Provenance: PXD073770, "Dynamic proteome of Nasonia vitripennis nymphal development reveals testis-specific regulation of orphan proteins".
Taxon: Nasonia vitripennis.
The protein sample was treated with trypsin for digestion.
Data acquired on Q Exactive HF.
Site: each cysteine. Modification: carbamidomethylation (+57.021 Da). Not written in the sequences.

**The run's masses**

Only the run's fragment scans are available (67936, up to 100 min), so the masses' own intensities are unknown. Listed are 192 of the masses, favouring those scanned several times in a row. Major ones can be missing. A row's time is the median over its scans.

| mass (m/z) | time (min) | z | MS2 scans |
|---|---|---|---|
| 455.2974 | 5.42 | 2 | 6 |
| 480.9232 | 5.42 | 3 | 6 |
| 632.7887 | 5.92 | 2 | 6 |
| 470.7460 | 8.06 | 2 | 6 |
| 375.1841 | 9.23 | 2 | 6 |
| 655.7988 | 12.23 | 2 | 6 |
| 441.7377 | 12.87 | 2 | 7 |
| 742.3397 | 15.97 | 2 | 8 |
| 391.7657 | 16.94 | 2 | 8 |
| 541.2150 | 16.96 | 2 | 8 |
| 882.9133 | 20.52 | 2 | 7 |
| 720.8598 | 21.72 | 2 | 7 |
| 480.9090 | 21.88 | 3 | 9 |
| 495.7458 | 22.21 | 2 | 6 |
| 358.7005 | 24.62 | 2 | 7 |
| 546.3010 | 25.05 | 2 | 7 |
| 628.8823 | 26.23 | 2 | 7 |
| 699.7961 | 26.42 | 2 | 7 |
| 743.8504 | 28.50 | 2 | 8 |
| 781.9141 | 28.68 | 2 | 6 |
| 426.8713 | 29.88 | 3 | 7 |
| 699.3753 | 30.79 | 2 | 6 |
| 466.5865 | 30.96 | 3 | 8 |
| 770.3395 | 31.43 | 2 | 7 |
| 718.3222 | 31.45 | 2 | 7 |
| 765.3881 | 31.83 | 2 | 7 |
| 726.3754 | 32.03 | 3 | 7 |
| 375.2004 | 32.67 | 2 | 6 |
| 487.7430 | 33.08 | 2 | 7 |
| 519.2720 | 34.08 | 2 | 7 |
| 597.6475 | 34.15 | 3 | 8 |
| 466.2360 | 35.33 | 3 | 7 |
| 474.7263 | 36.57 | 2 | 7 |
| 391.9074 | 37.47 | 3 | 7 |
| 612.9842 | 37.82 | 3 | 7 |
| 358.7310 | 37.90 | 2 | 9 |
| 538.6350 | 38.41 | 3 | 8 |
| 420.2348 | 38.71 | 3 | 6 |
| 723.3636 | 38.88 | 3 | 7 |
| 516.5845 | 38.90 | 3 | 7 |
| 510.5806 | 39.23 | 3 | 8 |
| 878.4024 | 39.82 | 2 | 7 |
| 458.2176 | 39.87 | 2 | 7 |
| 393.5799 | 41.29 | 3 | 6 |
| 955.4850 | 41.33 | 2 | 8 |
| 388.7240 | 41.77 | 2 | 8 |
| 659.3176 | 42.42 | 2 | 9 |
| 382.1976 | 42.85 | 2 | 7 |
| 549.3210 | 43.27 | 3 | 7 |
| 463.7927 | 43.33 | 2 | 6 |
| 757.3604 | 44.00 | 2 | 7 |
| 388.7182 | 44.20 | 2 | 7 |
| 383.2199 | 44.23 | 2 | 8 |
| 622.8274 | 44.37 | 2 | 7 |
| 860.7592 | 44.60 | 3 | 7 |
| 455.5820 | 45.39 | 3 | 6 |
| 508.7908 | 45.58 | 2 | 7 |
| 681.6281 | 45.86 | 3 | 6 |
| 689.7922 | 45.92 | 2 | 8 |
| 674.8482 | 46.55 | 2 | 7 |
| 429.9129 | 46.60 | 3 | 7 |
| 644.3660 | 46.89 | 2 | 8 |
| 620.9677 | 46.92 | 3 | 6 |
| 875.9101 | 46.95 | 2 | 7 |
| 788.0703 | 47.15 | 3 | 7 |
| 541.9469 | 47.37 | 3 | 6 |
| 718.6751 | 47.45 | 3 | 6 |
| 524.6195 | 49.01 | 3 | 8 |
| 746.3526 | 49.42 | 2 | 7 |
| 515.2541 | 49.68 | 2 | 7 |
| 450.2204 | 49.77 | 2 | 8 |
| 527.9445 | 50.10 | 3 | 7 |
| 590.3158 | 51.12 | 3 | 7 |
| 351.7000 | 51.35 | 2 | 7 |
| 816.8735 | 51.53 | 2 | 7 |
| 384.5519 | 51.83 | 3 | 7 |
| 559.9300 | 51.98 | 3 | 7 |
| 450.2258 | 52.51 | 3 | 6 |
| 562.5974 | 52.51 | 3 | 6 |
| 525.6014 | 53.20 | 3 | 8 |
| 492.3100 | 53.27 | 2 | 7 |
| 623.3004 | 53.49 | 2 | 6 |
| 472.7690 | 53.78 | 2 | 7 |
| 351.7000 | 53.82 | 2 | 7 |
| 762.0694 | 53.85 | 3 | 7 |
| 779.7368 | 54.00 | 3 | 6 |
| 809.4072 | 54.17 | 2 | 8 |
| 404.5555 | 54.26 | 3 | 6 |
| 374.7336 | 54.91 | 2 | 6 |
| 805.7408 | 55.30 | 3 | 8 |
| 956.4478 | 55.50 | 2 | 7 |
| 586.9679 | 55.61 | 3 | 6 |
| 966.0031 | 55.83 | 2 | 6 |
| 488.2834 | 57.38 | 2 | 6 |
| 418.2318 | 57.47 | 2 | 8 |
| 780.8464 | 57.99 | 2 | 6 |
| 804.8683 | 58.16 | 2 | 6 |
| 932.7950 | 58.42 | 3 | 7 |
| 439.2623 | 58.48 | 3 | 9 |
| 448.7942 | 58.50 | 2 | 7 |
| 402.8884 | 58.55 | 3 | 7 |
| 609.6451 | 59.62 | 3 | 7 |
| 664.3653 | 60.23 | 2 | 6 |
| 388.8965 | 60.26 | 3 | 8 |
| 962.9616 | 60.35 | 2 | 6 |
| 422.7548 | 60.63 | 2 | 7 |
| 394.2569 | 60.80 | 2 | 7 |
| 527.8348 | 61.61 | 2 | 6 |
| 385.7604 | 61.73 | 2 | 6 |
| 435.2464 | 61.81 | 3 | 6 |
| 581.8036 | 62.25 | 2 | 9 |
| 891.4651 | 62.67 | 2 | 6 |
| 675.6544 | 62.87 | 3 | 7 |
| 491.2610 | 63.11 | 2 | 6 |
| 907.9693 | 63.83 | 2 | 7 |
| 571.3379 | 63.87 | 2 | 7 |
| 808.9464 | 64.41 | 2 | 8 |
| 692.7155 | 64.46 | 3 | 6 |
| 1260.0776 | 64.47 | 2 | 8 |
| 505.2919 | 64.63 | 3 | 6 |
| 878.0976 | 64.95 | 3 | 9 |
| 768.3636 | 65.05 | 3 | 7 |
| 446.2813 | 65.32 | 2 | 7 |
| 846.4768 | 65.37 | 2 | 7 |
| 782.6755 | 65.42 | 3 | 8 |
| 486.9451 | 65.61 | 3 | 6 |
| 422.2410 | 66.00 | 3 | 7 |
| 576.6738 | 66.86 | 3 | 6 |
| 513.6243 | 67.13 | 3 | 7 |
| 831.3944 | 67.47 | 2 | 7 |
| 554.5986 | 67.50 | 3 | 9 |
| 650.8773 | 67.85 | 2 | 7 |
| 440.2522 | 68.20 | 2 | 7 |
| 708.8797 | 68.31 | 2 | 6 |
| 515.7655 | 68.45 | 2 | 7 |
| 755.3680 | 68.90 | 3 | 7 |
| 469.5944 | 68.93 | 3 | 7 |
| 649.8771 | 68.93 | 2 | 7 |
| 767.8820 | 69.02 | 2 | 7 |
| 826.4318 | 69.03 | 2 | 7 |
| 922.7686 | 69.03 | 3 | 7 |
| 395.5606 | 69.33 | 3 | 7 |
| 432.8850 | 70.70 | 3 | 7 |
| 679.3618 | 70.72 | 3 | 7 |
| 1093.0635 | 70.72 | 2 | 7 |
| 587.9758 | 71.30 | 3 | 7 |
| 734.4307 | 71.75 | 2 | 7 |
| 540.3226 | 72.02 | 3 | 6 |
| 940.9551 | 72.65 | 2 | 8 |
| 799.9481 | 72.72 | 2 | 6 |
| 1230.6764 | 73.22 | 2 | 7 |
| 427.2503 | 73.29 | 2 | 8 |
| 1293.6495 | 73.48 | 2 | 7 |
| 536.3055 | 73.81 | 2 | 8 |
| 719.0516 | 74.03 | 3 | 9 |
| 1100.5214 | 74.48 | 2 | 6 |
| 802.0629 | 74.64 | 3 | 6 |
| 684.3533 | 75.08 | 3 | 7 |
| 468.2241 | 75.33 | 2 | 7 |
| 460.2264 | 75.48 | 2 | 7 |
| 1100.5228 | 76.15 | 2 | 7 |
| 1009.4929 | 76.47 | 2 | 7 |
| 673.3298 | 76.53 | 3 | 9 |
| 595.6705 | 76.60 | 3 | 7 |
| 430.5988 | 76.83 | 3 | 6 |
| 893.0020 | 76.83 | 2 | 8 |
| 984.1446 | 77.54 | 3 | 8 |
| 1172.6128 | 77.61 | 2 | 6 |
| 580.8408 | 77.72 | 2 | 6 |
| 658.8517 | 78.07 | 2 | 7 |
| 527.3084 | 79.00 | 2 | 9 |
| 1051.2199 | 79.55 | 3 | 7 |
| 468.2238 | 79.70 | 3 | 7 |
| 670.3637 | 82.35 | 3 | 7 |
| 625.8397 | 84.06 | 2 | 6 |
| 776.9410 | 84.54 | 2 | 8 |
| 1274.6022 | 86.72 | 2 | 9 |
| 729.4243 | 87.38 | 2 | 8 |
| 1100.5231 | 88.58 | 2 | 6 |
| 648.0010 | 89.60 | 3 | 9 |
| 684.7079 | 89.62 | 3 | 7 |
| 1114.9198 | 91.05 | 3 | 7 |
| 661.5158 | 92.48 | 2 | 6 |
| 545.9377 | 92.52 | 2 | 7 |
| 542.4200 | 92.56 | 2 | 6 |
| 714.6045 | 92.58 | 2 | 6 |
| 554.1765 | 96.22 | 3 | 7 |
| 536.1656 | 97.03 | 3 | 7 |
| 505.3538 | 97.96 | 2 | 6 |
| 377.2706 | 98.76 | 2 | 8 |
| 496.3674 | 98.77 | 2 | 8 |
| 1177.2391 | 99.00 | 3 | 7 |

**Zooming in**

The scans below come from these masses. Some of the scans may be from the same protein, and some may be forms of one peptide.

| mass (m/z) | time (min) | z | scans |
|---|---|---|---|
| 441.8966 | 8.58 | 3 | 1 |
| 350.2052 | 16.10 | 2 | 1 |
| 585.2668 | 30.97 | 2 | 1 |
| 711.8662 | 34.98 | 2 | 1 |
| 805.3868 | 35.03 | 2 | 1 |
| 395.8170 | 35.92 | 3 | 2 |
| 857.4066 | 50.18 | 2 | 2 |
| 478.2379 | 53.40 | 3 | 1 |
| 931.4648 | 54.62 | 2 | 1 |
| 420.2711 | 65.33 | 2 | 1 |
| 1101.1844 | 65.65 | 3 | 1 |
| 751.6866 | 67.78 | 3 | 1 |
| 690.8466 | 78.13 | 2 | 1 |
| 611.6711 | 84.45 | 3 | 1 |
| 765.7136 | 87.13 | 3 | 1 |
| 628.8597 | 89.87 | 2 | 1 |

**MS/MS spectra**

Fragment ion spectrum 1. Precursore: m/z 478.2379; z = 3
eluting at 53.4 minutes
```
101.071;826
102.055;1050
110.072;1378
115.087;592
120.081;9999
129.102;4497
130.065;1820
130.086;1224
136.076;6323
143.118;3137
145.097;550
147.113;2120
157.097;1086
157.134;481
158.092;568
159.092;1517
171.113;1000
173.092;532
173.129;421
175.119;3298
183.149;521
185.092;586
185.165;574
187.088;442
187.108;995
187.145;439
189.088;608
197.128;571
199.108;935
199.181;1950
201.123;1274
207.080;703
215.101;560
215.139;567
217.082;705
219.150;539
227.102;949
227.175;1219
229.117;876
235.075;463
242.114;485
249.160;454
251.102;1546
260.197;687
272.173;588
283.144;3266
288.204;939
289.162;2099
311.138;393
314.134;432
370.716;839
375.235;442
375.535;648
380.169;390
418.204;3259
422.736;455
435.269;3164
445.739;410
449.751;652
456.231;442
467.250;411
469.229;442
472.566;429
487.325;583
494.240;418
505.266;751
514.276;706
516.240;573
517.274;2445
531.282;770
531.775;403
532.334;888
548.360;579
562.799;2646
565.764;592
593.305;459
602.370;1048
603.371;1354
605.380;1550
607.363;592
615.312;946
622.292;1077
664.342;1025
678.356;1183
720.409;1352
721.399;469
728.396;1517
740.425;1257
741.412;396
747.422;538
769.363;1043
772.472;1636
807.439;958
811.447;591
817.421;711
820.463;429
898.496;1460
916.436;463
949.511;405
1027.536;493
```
Peak assignments: 101.07 -> a2+ | 102.06 -> imm(E) | 110.07 -> imm(H) | 120.08 -> imm(F) | 158.09 -> y1-NH3+ | 175.12 -> y1+ | 289.16 -> y3+ | 380.17 -> b4+ | 418.20 -> y4+ | 472.57 -> prec-NH3+++ | 494.24 -> int HNLE | 517.27 -> y5+ | 622.29 -> b6+ | 664.34 -> y6+ | 769.36 -> b7+ | 916.44 -> b8+
Sequence: AGHNLEFFVEGGR [very high, 99%]
Protein: Phospholipid/glycerol acyltransferase domain-containing protein (A0A7M7QWE9)

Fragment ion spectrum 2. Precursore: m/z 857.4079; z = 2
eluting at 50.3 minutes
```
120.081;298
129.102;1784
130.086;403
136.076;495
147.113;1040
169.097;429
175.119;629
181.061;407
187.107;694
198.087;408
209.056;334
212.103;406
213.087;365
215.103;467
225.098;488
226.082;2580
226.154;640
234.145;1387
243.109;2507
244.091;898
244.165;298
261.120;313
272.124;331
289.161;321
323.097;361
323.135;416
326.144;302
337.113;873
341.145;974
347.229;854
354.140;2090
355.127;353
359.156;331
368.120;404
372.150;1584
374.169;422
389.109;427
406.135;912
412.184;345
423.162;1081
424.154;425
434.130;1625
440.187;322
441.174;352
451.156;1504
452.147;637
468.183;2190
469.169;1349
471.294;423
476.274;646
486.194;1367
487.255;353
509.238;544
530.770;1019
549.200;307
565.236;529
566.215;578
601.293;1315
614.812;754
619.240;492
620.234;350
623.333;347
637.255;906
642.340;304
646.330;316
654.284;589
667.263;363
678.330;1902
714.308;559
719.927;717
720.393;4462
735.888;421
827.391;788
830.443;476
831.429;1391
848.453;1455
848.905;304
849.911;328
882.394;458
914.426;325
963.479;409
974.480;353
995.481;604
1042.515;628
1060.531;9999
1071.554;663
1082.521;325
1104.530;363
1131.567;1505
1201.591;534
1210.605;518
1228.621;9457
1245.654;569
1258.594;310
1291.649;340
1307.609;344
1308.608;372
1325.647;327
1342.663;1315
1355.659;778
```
Peak assignments: 120.08 -> imm(F) | 129.10 -> y1-H2O+ | 130.09 -> y1-NH3+ | 147.11 -> y1+ | 169.10 -> int PA | 212.10 -> int NP | 213.09 -> int PD | 226.08 -> b2-H2O+ | 234.15 -> y2+ | 243.11 -> int NQ | 244.09 -> b2+ | 341.15 -> int PDQ | 347.23 -> y3+ | 354.14 -> b3-H2O+ | 355.13 -> b3-NH3+ | 372.15 -> b3+ | 374.17 -> int PFE | 412.18 -> int APDQ | 468.18 -> b4-H2O+ | 469.17 -> b4-NH3+ | 476.27 -> y4+ | 486.19 -> b4+ | 487.26 -> int PFEL | 509.24 -> int PAPDQ | 530.77 -> y9++ | 565.24 -> b5-H2O+ | 566.22 -> b5-NH3+ | 614.81 -> y11++ | 637.26 -> b6-NH3+ | 654.28 -> b6+ | 714.31 -> int PDQPFE | 720.39 -> y6+ | 830.44 -> y7-H2O+ | 831.43 -> y7-NH3+ | 848.45 -> y7+ | 963.48 -> y8+ | 1042.52 -> y9-H2O+ | 1060.53 -> y9+ | 1131.57 -> y10+ | 1210.61 -> y11-H2O+ | 1228.62 -> y11+ | 1325.65 -> y12-NH3+ | 1342.66 -> y12+
Sequence: ENQNPAPDQPFELSK [very high, 99%]
Protein: Holocytochrome c-type synthase (100120531, A0A7M7G5P9)

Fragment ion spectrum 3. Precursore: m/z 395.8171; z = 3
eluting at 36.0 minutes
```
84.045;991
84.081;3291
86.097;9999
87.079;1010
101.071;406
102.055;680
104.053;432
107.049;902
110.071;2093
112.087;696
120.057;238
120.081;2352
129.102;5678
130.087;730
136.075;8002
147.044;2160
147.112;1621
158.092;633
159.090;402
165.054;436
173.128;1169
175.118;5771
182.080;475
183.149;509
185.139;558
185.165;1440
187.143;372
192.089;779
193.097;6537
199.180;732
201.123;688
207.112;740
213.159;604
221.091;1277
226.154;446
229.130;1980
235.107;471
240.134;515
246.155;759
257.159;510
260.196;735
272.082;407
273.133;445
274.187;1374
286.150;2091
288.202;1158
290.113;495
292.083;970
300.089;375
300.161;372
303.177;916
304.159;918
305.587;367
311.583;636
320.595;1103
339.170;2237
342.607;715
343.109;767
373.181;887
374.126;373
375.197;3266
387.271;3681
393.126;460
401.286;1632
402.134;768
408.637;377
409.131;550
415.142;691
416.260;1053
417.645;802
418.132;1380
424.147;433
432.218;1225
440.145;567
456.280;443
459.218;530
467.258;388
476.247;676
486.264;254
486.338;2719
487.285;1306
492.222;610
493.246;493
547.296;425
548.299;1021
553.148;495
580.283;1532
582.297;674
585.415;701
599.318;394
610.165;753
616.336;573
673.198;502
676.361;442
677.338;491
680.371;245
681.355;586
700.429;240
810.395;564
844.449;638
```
Peak assignments: -
Sequence: no reliable match

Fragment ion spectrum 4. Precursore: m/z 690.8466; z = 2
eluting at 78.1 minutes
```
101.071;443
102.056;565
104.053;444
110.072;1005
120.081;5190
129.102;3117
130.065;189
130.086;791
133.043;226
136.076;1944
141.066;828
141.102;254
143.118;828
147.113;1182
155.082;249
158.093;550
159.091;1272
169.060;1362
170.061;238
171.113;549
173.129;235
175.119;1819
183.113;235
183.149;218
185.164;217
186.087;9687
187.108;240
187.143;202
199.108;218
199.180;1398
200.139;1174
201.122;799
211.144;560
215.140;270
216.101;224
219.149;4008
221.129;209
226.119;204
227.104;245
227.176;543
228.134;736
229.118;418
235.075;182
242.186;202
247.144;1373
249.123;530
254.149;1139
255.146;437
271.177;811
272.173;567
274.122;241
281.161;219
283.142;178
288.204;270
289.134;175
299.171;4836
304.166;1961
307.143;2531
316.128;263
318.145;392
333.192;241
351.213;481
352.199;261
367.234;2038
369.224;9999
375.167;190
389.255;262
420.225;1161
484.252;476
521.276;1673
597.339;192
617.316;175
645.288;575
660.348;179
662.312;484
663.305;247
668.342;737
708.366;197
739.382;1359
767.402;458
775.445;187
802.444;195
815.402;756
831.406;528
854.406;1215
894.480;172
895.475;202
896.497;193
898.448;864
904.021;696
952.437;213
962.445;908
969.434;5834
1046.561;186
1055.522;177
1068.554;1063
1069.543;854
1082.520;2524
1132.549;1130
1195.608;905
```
Peak assignments: 120.08 -> imm(F) | 129.10 -> y1-H2O+ | 130.09 -> y1-NH3+ | 133.04 -> imm(C(cam)) | 147.11 -> y1+ | 158.09 -> a2+ | 169.06 -> b2-NH3+ | 186.09 -> b2+ | 187.14 -> int TL-CO | 199.18 -> int LI-CO | 200.14 -> int NL-CO | 201.12 -> int ID-CO | 215.14 -> int TL | 221.13 -> int FT-CO | 227.18 -> int LI | 228.13 -> int NL | 229.12 -> int ID | 249.12 -> int FT | 271.18 -> a3+ | 274.12 -> int LC | 281.16 -> b3-H2O+ | 289.13 -> y2-H2O+ | 299.17 -> b3+ | 307.14 -> y2+ | 375.17 -> int TLC | 420.23 -> y3+ | 521.28 -> y4+ | 668.34 -> y5+ | 739.38 -> y6+ | 854.41 -> y7+ | 969.43 -> y8+ | 1082.52 -> y9+ | 1195.61 -> y10+
Sequence: ANLIDDAFTLCK [very high, 99%]
Protein: Aminopeptidase (A0A7M7IT87)
Apparently also in the isolation window: FVGLM(ox)SMIDPPR/2 at m/z 689.85, with 175.12 -> y1+ | 247.14 -> b2+ | 272.17 -> y2+ | 304.17 -> b3+ | 369.22 -> y3+ | 484.25 -> y4+ | 597.34 -> y5+ | 815.40 -> y7+ | 962.45 -> y8+ | 1132.55 -> y10+

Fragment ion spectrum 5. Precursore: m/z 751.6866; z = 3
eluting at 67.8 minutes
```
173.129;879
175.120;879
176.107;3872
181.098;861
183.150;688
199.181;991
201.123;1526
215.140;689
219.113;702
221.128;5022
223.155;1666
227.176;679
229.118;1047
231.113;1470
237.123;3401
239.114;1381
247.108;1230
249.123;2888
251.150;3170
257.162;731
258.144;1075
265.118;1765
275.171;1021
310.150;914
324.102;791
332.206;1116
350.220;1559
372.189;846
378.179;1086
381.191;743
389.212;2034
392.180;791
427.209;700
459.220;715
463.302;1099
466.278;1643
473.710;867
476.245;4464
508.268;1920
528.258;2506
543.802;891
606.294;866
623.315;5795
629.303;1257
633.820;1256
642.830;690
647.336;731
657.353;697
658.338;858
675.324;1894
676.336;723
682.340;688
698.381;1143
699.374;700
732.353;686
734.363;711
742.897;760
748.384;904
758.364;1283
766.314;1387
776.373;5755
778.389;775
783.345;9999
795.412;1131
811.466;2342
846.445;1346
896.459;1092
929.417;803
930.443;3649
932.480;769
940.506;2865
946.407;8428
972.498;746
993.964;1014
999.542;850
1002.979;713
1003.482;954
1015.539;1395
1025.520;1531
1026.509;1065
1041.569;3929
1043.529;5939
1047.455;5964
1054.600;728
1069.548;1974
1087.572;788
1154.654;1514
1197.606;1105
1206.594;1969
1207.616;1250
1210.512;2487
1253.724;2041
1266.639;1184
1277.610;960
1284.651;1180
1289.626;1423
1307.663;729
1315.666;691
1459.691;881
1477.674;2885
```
Peak assignments: 219.11 -> int FA | 221.13 -> a2+ | 231.11 -> b2-H2O+ | 237.12 -> int YT-CO | 239.11 -> int HT | 247.11 -> int YT-H2O | 249.12 -> b2+ | 257.16 -> y2-H2O+ | 258.14 -> y2-NH3+ | 265.12 -> int YT | 275.17 -> y2+ | 310.15 -> int AHT | 324.10 -> int YC | 372.19 -> y3-NH3+ | 378.18 -> b3-H2O+ | 381.19 -> int AAHT | 389.21 -> y3+ | 392.18 -> y6++ | 427.21 -> int FAAH | 459.22 -> y4-NH3+ | 473.71 -> y7++ | 476.25 -> y4+ | 606.29 -> y5-NH3+ | 623.32 -> y5+ | 675.32 -> b6+ | 758.36 -> b7-H2O+ | 766.31 -> y6-NH3+ | 776.37 -> b7+ | 783.35 -> y6+ | 930.44 -> b9+ | 946.41 -> y7+ | 993.96 -> y17-H2O++ | 1015.54 -> a10+ | 1025.52 -> b10-H2O+ | 1043.53 -> b10+ | 1047.46 -> y8+ | 1206.59 -> b11+ | 1210.51 -> y9+ | 1289.63 -> b12-H2O+ | 1477.67 -> y12+
Sequence: FTFAAHTPGIYTYCFSNQK [very high, 99%]
Protein: GOLD domain-containing protein (100119838, A0A7M7G962)

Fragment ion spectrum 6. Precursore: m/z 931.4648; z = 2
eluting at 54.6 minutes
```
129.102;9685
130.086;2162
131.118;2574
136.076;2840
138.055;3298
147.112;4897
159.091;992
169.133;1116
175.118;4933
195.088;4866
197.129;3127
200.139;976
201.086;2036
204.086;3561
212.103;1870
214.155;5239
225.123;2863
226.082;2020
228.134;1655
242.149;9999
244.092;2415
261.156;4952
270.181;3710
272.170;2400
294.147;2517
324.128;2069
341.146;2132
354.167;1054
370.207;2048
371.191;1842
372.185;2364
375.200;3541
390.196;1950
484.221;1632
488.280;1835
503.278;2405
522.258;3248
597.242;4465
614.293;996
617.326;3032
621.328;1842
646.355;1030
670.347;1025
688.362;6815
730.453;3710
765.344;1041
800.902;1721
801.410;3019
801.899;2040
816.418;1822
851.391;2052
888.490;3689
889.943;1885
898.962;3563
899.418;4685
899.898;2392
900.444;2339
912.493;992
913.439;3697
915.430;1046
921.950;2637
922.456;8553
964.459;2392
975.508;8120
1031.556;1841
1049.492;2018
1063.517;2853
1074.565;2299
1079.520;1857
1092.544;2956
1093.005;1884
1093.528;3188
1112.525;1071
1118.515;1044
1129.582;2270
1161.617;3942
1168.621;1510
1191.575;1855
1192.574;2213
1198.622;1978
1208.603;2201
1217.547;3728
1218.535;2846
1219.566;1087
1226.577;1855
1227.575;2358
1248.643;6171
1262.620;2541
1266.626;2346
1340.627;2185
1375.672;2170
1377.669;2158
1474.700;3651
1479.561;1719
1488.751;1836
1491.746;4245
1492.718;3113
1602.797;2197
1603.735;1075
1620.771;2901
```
Peak assignments: 129.10 -> y1-H2O+ | 130.09 -> y1-NH3+ | 147.11 -> y1+ | 214.16 -> a2+ | 225.12 -> b2-NH3+ | 242.15 -> b2+ | 261.16 -> y2+ | 354.17 -> b3-NH3+ | 371.19 -> b3+ | 372.19 -> y3-H2O+ | 390.20 -> y3+ | 503.28 -> y4+ | 597.24 -> b5-NH3+ | 617.33 -> y5+ | 670.35 -> y6-H2O+ | 688.36 -> y6+ | 888.49 -> y8+ | 922.46 -> prec-H2O++ | 975.51 -> y9+ | 1074.57 -> y10+ | 1161.62 -> y11+ | 1227.58 -> b12-H2O+ | 1248.64 -> y12+ | 1377.67 -> y13+ | 1474.70 -> y14-NH3+ | 1491.75 -> y14+ | 1603.74 -> y15-NH3+ | 1620.77 -> y15+
Sequence: QLENESSVSSIANLENK [very high, 99%]
Protein: Centrosome-associated zinc finger protein CP190 (A0A7M7QM03)

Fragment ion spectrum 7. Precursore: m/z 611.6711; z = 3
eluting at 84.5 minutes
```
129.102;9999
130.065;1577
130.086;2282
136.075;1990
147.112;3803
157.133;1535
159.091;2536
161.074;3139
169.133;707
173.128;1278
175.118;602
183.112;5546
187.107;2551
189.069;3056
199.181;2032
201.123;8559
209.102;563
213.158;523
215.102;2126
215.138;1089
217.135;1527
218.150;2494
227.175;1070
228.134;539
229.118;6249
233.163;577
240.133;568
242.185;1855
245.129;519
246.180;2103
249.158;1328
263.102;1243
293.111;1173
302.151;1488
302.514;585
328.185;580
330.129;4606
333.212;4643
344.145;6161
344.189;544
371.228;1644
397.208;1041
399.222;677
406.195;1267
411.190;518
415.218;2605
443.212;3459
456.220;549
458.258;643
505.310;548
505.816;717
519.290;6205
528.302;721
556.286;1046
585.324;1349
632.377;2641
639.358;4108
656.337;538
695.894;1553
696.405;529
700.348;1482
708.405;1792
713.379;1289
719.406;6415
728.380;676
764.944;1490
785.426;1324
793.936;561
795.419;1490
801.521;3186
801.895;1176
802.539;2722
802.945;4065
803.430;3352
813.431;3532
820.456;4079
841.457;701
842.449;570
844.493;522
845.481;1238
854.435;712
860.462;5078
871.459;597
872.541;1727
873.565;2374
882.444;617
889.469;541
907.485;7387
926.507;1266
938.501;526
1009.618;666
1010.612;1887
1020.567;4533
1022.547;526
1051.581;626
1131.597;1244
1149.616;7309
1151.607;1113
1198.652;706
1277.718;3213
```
Peak assignments: 129.10 -> y1-H2O+ | 130.09 -> y1-NH3+ | 147.11 -> y1+ | 159.09 -> imm(W) | 187.11 -> int SV | 201.12 -> a2+ | 213.16 -> int VI | 215.10 -> int DV | 229.12 -> b2+ | 242.19 -> int IK | 246.18 -> y2+ | 328.19 -> int DVI | 330.13 -> int DDV | 333.21 -> y3+ | 344.15 -> b3+ | 371.23 -> int IKE | 415.22 -> a4+ | 443.21 -> b4+ | 458.26 -> int KELS | 519.29 -> y4+ | 632.38 -> y5+ | 639.36 -> y11++ | 695.89 -> y12++ | 719.41 -> y6+ | 793.94 -> y14-H2O++ | 795.42 -> b7-H2O+ | 802.95 -> y14++ | 803.43 -> y7-NH3+ | 813.43 -> b7+ | 820.46 -> y7+ | 860.46 -> y15++ | 889.47 -> y8-H2O+ | 907.49 -> y8+ | 926.51 -> b8+ | 1020.57 -> y9+ | 1131.60 -> y10-H2O+ | 1149.62 -> y10+ | 1277.72 -> y11+
Sequence: LDDVIKELSTSLWSVK [very high, 99%]
Protein: GOLD domain-containing protein (100119838, A0A7M7G962)

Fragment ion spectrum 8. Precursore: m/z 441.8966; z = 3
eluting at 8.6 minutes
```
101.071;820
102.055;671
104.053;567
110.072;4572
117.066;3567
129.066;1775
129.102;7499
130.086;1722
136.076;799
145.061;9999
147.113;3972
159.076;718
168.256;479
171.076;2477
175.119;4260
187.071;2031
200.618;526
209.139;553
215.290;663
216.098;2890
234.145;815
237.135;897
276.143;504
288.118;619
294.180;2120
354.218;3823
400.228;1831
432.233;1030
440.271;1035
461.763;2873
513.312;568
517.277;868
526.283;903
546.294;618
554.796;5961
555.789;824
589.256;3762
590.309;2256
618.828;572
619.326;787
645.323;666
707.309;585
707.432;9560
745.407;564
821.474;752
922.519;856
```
Peak assignments: 101.07 -> int GA-CO | 102.06 -> imm(E) | 110.07 -> imm(H) | 117.07 -> a2+ | 129.07 -> int GA | 145.06 -> b2+ | 159.08 -> int GE-CO | 175.12 -> y1+ | 187.07 -> int GE | 216.10 -> b3+ | 288.12 -> int GET | 354.22 -> y6++ | 440.27 -> y3+ | 461.76 -> y8++ | 517.28 -> y9-H2O++ | 526.28 -> y9++ | 554.80 -> y10++ | 590.31 -> y11++ | 618.83 -> y12++ | 619.33 -> y12++ isotope | 707.43 -> y6+ | 821.47 -> y7+ | 922.52 -> y8+
Sequence: SGAGETNPGLHKR [very high, 99%]
Protein: Aminopeptidase (A0A7M7IT87)

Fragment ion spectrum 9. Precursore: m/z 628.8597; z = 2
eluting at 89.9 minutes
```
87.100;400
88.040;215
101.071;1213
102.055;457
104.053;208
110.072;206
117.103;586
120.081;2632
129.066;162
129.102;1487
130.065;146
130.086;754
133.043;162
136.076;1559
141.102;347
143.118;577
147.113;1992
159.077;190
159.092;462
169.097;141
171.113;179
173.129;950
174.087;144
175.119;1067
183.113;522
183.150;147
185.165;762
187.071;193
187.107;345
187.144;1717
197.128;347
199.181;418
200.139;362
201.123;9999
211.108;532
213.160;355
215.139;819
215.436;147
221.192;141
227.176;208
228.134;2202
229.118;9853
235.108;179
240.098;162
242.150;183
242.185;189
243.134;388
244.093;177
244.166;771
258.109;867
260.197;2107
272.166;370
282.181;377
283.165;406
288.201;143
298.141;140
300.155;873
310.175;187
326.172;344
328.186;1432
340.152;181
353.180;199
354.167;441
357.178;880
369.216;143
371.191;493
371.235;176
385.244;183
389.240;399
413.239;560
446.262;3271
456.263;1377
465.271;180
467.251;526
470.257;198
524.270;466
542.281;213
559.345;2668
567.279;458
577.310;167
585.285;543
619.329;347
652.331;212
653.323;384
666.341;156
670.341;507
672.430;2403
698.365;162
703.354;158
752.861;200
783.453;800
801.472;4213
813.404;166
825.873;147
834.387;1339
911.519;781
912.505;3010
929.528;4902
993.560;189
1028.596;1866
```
Peak assignments: 88.04 -> a1+ | 101.07 -> imm(Q) | 102.06 -> imm(E) | 129.10 -> y1-H2O+ | 130.09 -> y1-NH3+ | 143.12 -> int LG-CO | 147.11 -> y1+ | 159.08 -> int GE-CO | 171.11 -> int LG | 185.17 -> int LV-CO | 187.07 -> int GE | 199.18 -> int IL-CO | 200.14 -> int VQ-CO | 201.12 -> a2+ | 211.11 -> b2-H2O+ | 213.16 -> int LV | 215.14 -> int EI-CO | 227.18 -> int IL | 228.13 -> int VQ | 229.12 -> b2+ | 240.10 -> int QE-H2O | 242.19 -> y2-H2O+ | 243.13 -> int EI | 258.11 -> int QE | 260.20 -> y2+ | 300.16 -> int LGE | 310.18 -> b3-H2O+ | 328.19 -> b3+ | 353.18 -> int QEI-H2O | 357.18 -> int VQE | 371.19 -> int QEI | 389.24 -> y3+ | 413.24 -> int EILG | 446.26 -> y4+ | 456.26 -> y8-H2O++ | 465.27 -> y8++ | 559.35 -> y5+ | 567.28 -> b5-H2O+ | 585.29 -> b5+ | 672.43 -> y6+ | 698.37 -> b6+ | 783.45 -> y7-H2O+ | 801.47 -> y7+ | 911.52 -> y8-H2O+ | 912.51 -> y8-NH3+ | 929.53 -> y8+ | 1028.60 -> y9+
Sequence: DLVQEILGEIK [very high, 99%]
Protein: Phospholipid/glycerol acyltransferase domain-containing protein (A0A7M7QWE9)

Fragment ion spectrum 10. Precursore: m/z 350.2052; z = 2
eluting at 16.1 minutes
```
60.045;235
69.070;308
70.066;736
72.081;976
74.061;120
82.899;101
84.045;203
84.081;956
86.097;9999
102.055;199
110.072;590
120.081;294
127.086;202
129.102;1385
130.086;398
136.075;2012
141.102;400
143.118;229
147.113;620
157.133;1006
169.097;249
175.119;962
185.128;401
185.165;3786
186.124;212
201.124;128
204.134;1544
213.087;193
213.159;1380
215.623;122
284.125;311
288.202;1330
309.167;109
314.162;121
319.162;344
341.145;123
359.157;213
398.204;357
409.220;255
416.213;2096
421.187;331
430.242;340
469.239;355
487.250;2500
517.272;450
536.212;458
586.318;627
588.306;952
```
Peak assignments: 70.07 -> imm(P) | 72.08 -> imm(V) | 84.08 -> imm(K-NH3) | 86.10 -> imm(L/I) | 129.10 -> y1-H2O+ | 130.09 -> y1-NH3+ | 141.10 -> int AP-CO | 147.11 -> y1+ | 169.10 -> int AP | 185.17 -> a2+ | 186.12 -> y2-H2O+ | 204.13 -> y2+ | 213.09 -> int PD | 213.16 -> b2+ | 284.13 -> int APD | 319.16 -> y3+ | 341.15 -> int APDG | 398.20 -> y4-H2O+ | 416.21 -> y4+ | 469.24 -> y5-H2O+ | 487.25 -> y5+ | 586.32 -> y6+
Sequence: IVAPDGK [very high, 99%]
Protein: GOLD domain-containing protein (100119838, A0A7M7G962)

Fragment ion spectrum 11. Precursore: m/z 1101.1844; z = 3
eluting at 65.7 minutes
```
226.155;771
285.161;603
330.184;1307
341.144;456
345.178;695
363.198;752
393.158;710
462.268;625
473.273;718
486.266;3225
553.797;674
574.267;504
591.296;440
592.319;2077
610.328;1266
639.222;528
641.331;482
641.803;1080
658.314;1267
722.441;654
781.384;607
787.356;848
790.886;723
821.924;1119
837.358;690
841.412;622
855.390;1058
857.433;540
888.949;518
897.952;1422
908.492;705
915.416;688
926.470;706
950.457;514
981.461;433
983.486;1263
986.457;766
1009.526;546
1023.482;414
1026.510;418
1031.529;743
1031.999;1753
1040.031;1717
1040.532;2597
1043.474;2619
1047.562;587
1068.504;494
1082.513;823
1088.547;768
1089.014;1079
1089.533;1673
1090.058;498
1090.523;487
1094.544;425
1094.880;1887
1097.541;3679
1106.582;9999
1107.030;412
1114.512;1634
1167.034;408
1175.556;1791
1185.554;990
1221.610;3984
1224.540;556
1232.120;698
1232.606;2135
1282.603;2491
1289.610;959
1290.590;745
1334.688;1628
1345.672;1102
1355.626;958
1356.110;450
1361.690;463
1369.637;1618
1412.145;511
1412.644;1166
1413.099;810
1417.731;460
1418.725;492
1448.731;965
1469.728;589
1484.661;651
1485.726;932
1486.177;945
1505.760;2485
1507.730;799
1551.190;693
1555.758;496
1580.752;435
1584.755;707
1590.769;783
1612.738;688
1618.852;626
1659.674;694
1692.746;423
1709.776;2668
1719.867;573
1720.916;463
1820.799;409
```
Peak assignments: 330.18 -> b3+ | 341.14 -> int PGAD | 393.16 -> int MFN | 486.27 -> y5+ | 574.27 -> b5-NH3+ | 591.30 -> b5+ | 641.80 -> y14++ | 658.31 -> y7+ | 787.36 -> y8+ | 837.36 -> b7+ | 855.39 -> y19++ | 915.42 -> y9+ | 950.46 -> b8+ | 986.46 -> y10+ | 1023.48 -> y22-NH3++ | 1032.00 -> y22++ | 1043.47 -> y11+ | 1082.51 -> y23++ | 1114.51 -> y12+ | 1167.03 -> y25-NH3++ | 1175.56 -> y25++ | 1185.55 -> y13+ | 1282.60 -> y14+ | 1289.61 -> y27++ | 1369.64 -> y15+ | 1412.15 -> y29++ | 1412.64 -> y29++ isotope | 1484.66 -> y16+ | 1551.19 -> y31++ | 1590.77 -> b14+ | 1612.74 -> y18+ | 1692.75 -> y19-NH3+ | 1709.78 -> y19+ | 1820.80 -> y20-NH3+
Sequence: VVMFNMDIGETPKQPGADSPAAGAQEGDGPNAK at M+2 [very high, 99%]
Protein: GOLD domain-containing protein (100119838, A0A7M7G962)

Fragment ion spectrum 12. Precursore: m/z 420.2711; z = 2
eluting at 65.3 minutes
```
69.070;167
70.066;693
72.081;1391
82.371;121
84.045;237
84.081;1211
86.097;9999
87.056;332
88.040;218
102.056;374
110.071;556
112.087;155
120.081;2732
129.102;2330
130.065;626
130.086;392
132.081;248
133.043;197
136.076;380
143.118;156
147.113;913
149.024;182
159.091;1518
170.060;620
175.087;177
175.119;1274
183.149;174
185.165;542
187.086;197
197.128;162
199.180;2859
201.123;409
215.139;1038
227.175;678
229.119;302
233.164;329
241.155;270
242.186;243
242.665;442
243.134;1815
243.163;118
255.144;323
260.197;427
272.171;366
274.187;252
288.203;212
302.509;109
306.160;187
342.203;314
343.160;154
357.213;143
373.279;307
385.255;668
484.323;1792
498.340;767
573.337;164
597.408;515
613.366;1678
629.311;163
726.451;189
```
Peak assignments: 70.07 -> imm(P) | 86.10 -> imm(L/I) | 88.04 -> imm(D) | 112.09 -> imm(R-NH3) | 175.12 -> y1+ | 199.18 -> a2+ | 201.12 -> int LD-CO | 227.18 -> b2+ | 229.12 -> int LD | 255.14 -> y2-NH3+ | 272.17 -> y2+ | 342.20 -> b3+ | 385.26 -> y3+ | 498.34 -> y4+ | 613.37 -> y5+ | 726.45 -> y6+
Sequence: LLDIIPR [very high, 99%]
Protein: Translation factor GUF1 homolog, mitochondrial (100118727, A0A7M7G447)

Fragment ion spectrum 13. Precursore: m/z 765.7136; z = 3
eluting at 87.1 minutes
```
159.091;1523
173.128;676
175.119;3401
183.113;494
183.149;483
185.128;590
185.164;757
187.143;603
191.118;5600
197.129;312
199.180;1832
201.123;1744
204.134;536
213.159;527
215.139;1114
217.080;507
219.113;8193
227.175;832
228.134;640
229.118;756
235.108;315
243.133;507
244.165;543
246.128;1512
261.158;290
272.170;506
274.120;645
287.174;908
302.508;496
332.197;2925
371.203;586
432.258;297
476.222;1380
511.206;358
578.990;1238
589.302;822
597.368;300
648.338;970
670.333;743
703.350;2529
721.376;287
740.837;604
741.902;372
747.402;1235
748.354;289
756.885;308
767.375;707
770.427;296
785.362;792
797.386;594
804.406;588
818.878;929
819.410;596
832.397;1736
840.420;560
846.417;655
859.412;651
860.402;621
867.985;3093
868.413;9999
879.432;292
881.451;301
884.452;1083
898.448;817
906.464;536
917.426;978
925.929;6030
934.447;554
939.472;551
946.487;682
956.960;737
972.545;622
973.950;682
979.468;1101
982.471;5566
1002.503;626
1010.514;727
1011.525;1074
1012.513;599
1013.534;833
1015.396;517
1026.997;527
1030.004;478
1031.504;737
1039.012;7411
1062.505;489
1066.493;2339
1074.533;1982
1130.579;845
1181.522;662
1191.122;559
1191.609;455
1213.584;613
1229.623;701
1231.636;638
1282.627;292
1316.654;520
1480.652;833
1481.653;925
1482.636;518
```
Peak assignments: 159.09 -> imm(W) | 175.12 -> y1+ | 185.13 -> int AL | 191.12 -> a2+ | 199.18 -> int LL-CO | 201.12 -> int LD-CO | 219.11 -> b2+ | 227.18 -> int LL | 228.13 -> int NL | 229.12 -> int LD | 235.11 -> int SF | 332.20 -> b3+ | 371.20 -> int DVR | 476.22 -> y3+ | 589.30 -> y4+ | 703.35 -> y5+ | 740.84 -> y12++ | 818.88 -> y13++ | 832.40 -> y6+ | 859.41 -> y14-H2O++ | 868.41 -> y14++ | 925.93 -> y15++ | 973.95 -> y16-NH3++ | 979.47 -> y7+ | 982.47 -> y16++ | 1030.00 -> y17-H2O++ | 1039.01 -> y17++ | 1066.49 -> y8+ | 1074.53 -> y18++ | 1181.52 -> y9+ | 1229.62 -> b11+ | 1316.65 -> b12+ | 1480.65 -> y12+ | 1481.65 -> y12+ isotope
Sequence: FALLDVRPAMDSFENLWDR [very high, 99%]
Protein: Holocytochrome c-type synthase (100120531, A0A7M7G5P9)

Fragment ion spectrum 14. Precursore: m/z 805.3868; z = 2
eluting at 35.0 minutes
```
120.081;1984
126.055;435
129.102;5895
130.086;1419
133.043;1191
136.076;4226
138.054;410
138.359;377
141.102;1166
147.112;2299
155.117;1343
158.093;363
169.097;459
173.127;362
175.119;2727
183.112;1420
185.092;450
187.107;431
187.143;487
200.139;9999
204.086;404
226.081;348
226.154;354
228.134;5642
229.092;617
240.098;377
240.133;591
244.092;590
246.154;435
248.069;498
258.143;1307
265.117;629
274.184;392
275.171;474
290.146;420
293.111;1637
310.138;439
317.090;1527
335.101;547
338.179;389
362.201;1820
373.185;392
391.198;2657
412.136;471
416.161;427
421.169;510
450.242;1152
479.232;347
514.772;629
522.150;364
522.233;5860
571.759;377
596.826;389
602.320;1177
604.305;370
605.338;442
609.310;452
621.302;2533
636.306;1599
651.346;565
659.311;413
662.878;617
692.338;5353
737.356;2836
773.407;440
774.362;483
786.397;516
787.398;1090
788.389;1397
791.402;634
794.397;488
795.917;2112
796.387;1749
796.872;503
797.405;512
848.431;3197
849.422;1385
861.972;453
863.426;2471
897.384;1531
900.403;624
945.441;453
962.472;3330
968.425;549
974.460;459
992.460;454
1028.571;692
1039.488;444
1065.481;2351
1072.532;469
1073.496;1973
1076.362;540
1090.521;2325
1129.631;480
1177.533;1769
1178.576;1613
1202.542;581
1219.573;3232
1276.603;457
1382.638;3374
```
Peak assignments: 129.10 -> y1-H2O+ | 130.09 -> y1-NH3+ | 133.04 -> imm(C(cam)) | 136.08 -> imm(Y) | 147.11 -> y1+ | 200.14 -> a2+ | 228.13 -> b2+ | 248.07 -> int CS | 258.14 -> y2-NH3+ | 265.12 -> int YE-CO | 275.17 -> y2+ | 293.11 -> int YE | 362.20 -> y3+ | 373.19 -> b3-H2O+ | 391.20 -> b3+ | 421.17 -> int YEQ | 522.23 -> y4+ | 621.30 -> y5+ | 692.34 -> y6+ | 791.40 -> y7+ | 796.39 -> prec-H2O++ | 796.87 -> prec-NH3++ | 848.43 -> y8+ | 945.44 -> y9-NH3+ | 962.47 -> y9+ | 1073.50 -> y10-NH3+ | 1090.52 -> y10+ | 1202.54 -> y11-NH3+ | 1219.57 -> y11+ | 1382.64 -> y12+
Sequence: NIYEQNGVAVCSQK [very high, 99%]
Protein: Aminopeptidase (A0A7M7IT87)

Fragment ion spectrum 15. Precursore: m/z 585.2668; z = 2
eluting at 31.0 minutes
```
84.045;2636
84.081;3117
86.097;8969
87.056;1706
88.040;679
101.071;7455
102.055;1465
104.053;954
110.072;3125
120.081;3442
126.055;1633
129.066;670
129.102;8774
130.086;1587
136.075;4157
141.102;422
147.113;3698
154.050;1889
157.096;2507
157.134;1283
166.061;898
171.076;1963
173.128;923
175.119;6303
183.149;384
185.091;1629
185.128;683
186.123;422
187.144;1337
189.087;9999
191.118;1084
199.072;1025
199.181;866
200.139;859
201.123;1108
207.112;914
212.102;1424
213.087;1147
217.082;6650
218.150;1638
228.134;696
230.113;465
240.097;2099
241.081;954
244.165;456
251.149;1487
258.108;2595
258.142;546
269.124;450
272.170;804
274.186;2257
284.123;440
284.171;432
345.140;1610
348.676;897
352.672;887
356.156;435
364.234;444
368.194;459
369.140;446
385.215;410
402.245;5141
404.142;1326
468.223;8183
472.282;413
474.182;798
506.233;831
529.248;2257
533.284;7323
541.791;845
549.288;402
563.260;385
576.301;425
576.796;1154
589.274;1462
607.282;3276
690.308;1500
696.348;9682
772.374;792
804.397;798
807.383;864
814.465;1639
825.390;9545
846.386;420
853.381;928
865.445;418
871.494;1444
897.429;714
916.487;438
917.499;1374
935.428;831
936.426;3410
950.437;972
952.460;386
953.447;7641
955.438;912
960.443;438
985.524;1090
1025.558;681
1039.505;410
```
Peak assignments: 84.05 -> imm(E-H2O) | 101.07 -> imm(Q) | 102.06 -> imm(E) | 104.05 -> imm(M) | 136.08 -> imm(Y) | 175.12 -> y1+ | 189.09 -> a2+ | 199.07 -> b2-H2O+ | 200.14 -> int QV-CO | 217.08 -> b2+ | 228.13 -> int QV | 230.11 -> int EQ-CO | 240.10 -> int EQ-H2O | 258.11 -> int EQ | 274.19 -> y2+ | 345.14 -> b3+ | 348.68 -> y5++ | 385.22 -> y3-NH3+ | 402.25 -> y3+ | 468.22 -> y7-H2O++ | 474.18 -> b4+ | 533.28 -> y4+ | 696.35 -> y5+ | 807.38 -> y6-H2O+ | 825.39 -> y6+ | 936.43 -> y7-NH3+ | 953.45 -> y7+
Sequence: SEQEYMQVR [very high, 99%]
Protein: GOLD domain-containing protein (100119838, A0A7M7G962)

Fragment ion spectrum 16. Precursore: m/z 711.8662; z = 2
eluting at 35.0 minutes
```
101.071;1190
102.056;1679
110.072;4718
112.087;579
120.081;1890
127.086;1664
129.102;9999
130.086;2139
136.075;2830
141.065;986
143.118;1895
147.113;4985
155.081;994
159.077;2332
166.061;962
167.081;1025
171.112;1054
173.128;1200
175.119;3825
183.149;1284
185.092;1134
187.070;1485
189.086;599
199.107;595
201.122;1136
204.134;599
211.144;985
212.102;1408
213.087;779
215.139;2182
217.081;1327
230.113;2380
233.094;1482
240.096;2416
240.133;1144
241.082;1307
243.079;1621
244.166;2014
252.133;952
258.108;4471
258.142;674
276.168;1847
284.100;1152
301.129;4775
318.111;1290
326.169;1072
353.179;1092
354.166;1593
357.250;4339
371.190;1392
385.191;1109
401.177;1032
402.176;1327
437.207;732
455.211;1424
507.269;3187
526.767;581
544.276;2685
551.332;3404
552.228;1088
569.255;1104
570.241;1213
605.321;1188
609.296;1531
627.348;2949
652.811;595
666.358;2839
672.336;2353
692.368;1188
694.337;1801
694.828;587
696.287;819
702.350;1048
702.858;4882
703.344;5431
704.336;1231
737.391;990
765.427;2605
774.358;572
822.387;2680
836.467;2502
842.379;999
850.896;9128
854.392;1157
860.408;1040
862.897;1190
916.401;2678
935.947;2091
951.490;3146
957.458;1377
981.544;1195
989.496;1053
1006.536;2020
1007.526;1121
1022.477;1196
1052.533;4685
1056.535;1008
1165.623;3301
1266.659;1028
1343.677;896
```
Peak assignments: 101.07 -> a1+ | 102.06 -> imm(E) | 110.07 -> imm(H) | 129.10 -> y1-H2O+ | 130.09 -> y1-NH3+ | 147.11 -> y1+ | 230.11 -> a2+ | 240.10 -> b2-H2O+ | 241.08 -> b2-NH3+ | 258.11 -> b2+ | 353.18 -> b3-H2O+ | 354.17 -> b3-NH3+ | 357.25 -> y3+ | 371.19 -> b3+ | 455.21 -> b4-NH3+ | 526.77 -> y10++ | 551.33 -> y5+ | 569.26 -> b5-H2O+ | 570.24 -> b5-NH3+ | 666.36 -> y6+ | 702.86 -> prec-H2O++ | 703.34 -> prec-NH3++ | 765.43 -> y7+ | 836.47 -> y8+ | 854.39 -> b8-H2O+ | 951.49 -> y9+ | 1052.53 -> y10+ | 1165.62 -> y11+
Sequence: QEITDAVDGHPIK [very high, 99%]
Protein: Phospholipid/glycerol acyltransferase domain-containing protein (A0A7M7QWE9)

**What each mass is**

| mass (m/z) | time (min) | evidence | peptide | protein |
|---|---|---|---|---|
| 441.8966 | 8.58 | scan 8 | SGAGETNPGLHKR | Aminopeptidase (A0A7M7IT87) |
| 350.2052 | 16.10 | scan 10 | IVAPDGK | GOLD domain-containing protein (A0A7M7G962) |
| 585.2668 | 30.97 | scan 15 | SEQEYMQVR | GOLD domain-containing protein (A0A7M7G962) |
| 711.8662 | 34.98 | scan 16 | QEITDAVDGHPIK | Phospholipid/glycerol acyltransferase domain-containing protein (A0A7M7QWE9) |
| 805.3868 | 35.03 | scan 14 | NIYEQNGVAVCSQK | Aminopeptidase (A0A7M7IT87) |
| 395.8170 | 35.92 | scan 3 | no label | - |
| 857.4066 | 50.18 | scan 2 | ENQNPAPDQPFELSK | Holocytochrome c-type synthase (A0A7M7G5P9) |
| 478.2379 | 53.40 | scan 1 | AGHNLEFFVEGGR | Phospholipid/glycerol acyltransferase domain-containing protein (A0A7M7QWE9) |
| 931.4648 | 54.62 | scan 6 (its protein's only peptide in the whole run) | QLENESSVSSIANLENK | Centrosome-associated zinc finger protein CP190 (A0A7M7QM03) (rests on one peptide) |
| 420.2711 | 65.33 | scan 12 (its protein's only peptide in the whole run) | LLDIIPR | Translation factor GUF1 homolog, mitochondrial (A0A7M7G447) (rests on one peptide) |
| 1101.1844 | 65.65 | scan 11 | VVMFNMDIGETPKQPGADSPAAGAQEGDGPNAK at M+2 | GOLD domain-containing protein (A0A7M7G962) |
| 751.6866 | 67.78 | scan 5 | FTFAAHTPGIYTYCFSNQK | GOLD domain-containing protein (A0A7M7G962) |
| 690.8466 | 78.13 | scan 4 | ANLIDDAFTLCK | Aminopeptidase (A0A7M7IT87) |
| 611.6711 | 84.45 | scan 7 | LDDVIKELSTSLWSVK | GOLD domain-containing protein (A0A7M7G962) |
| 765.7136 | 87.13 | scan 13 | FALLDVRPAMDSFENLWDR | Holocytochrome c-type synthase (A0A7M7G5P9) |
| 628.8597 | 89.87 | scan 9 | DLVQEILGEIK | Phospholipid/glycerol acyltransferase domain-containing protein (A0A7M7QWE9) |

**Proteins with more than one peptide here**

- Scans 1, 9 and 16: 3 peptides of Phospholipid/glycerol acyltransferase domain-containing protein (A0A7M7QWE9). These scans cover residues 367-379, 599-611 and 803-813 of its 885 residues.
- Scans 2 and 13: 2 peptides of Holocytochrome c-type synthase (100120531, A0A7M7G5P9). These scans cover residues 70-84 and 222-240 of its 257 residues.
- Scans 4, 8 and 14: 3 peptides of Aminopeptidase (A0A7M7IT87). These scans cover residues 44-70 and 728-739 of its 1029 residues.
- Scans 5, 7, 10, 11 and 15: 5 peptides of GOLD domain-containing protein (100119838, A0A7M7G962). These scans cover residues 60-66, 79-97 and 104-161 of its 208 residues.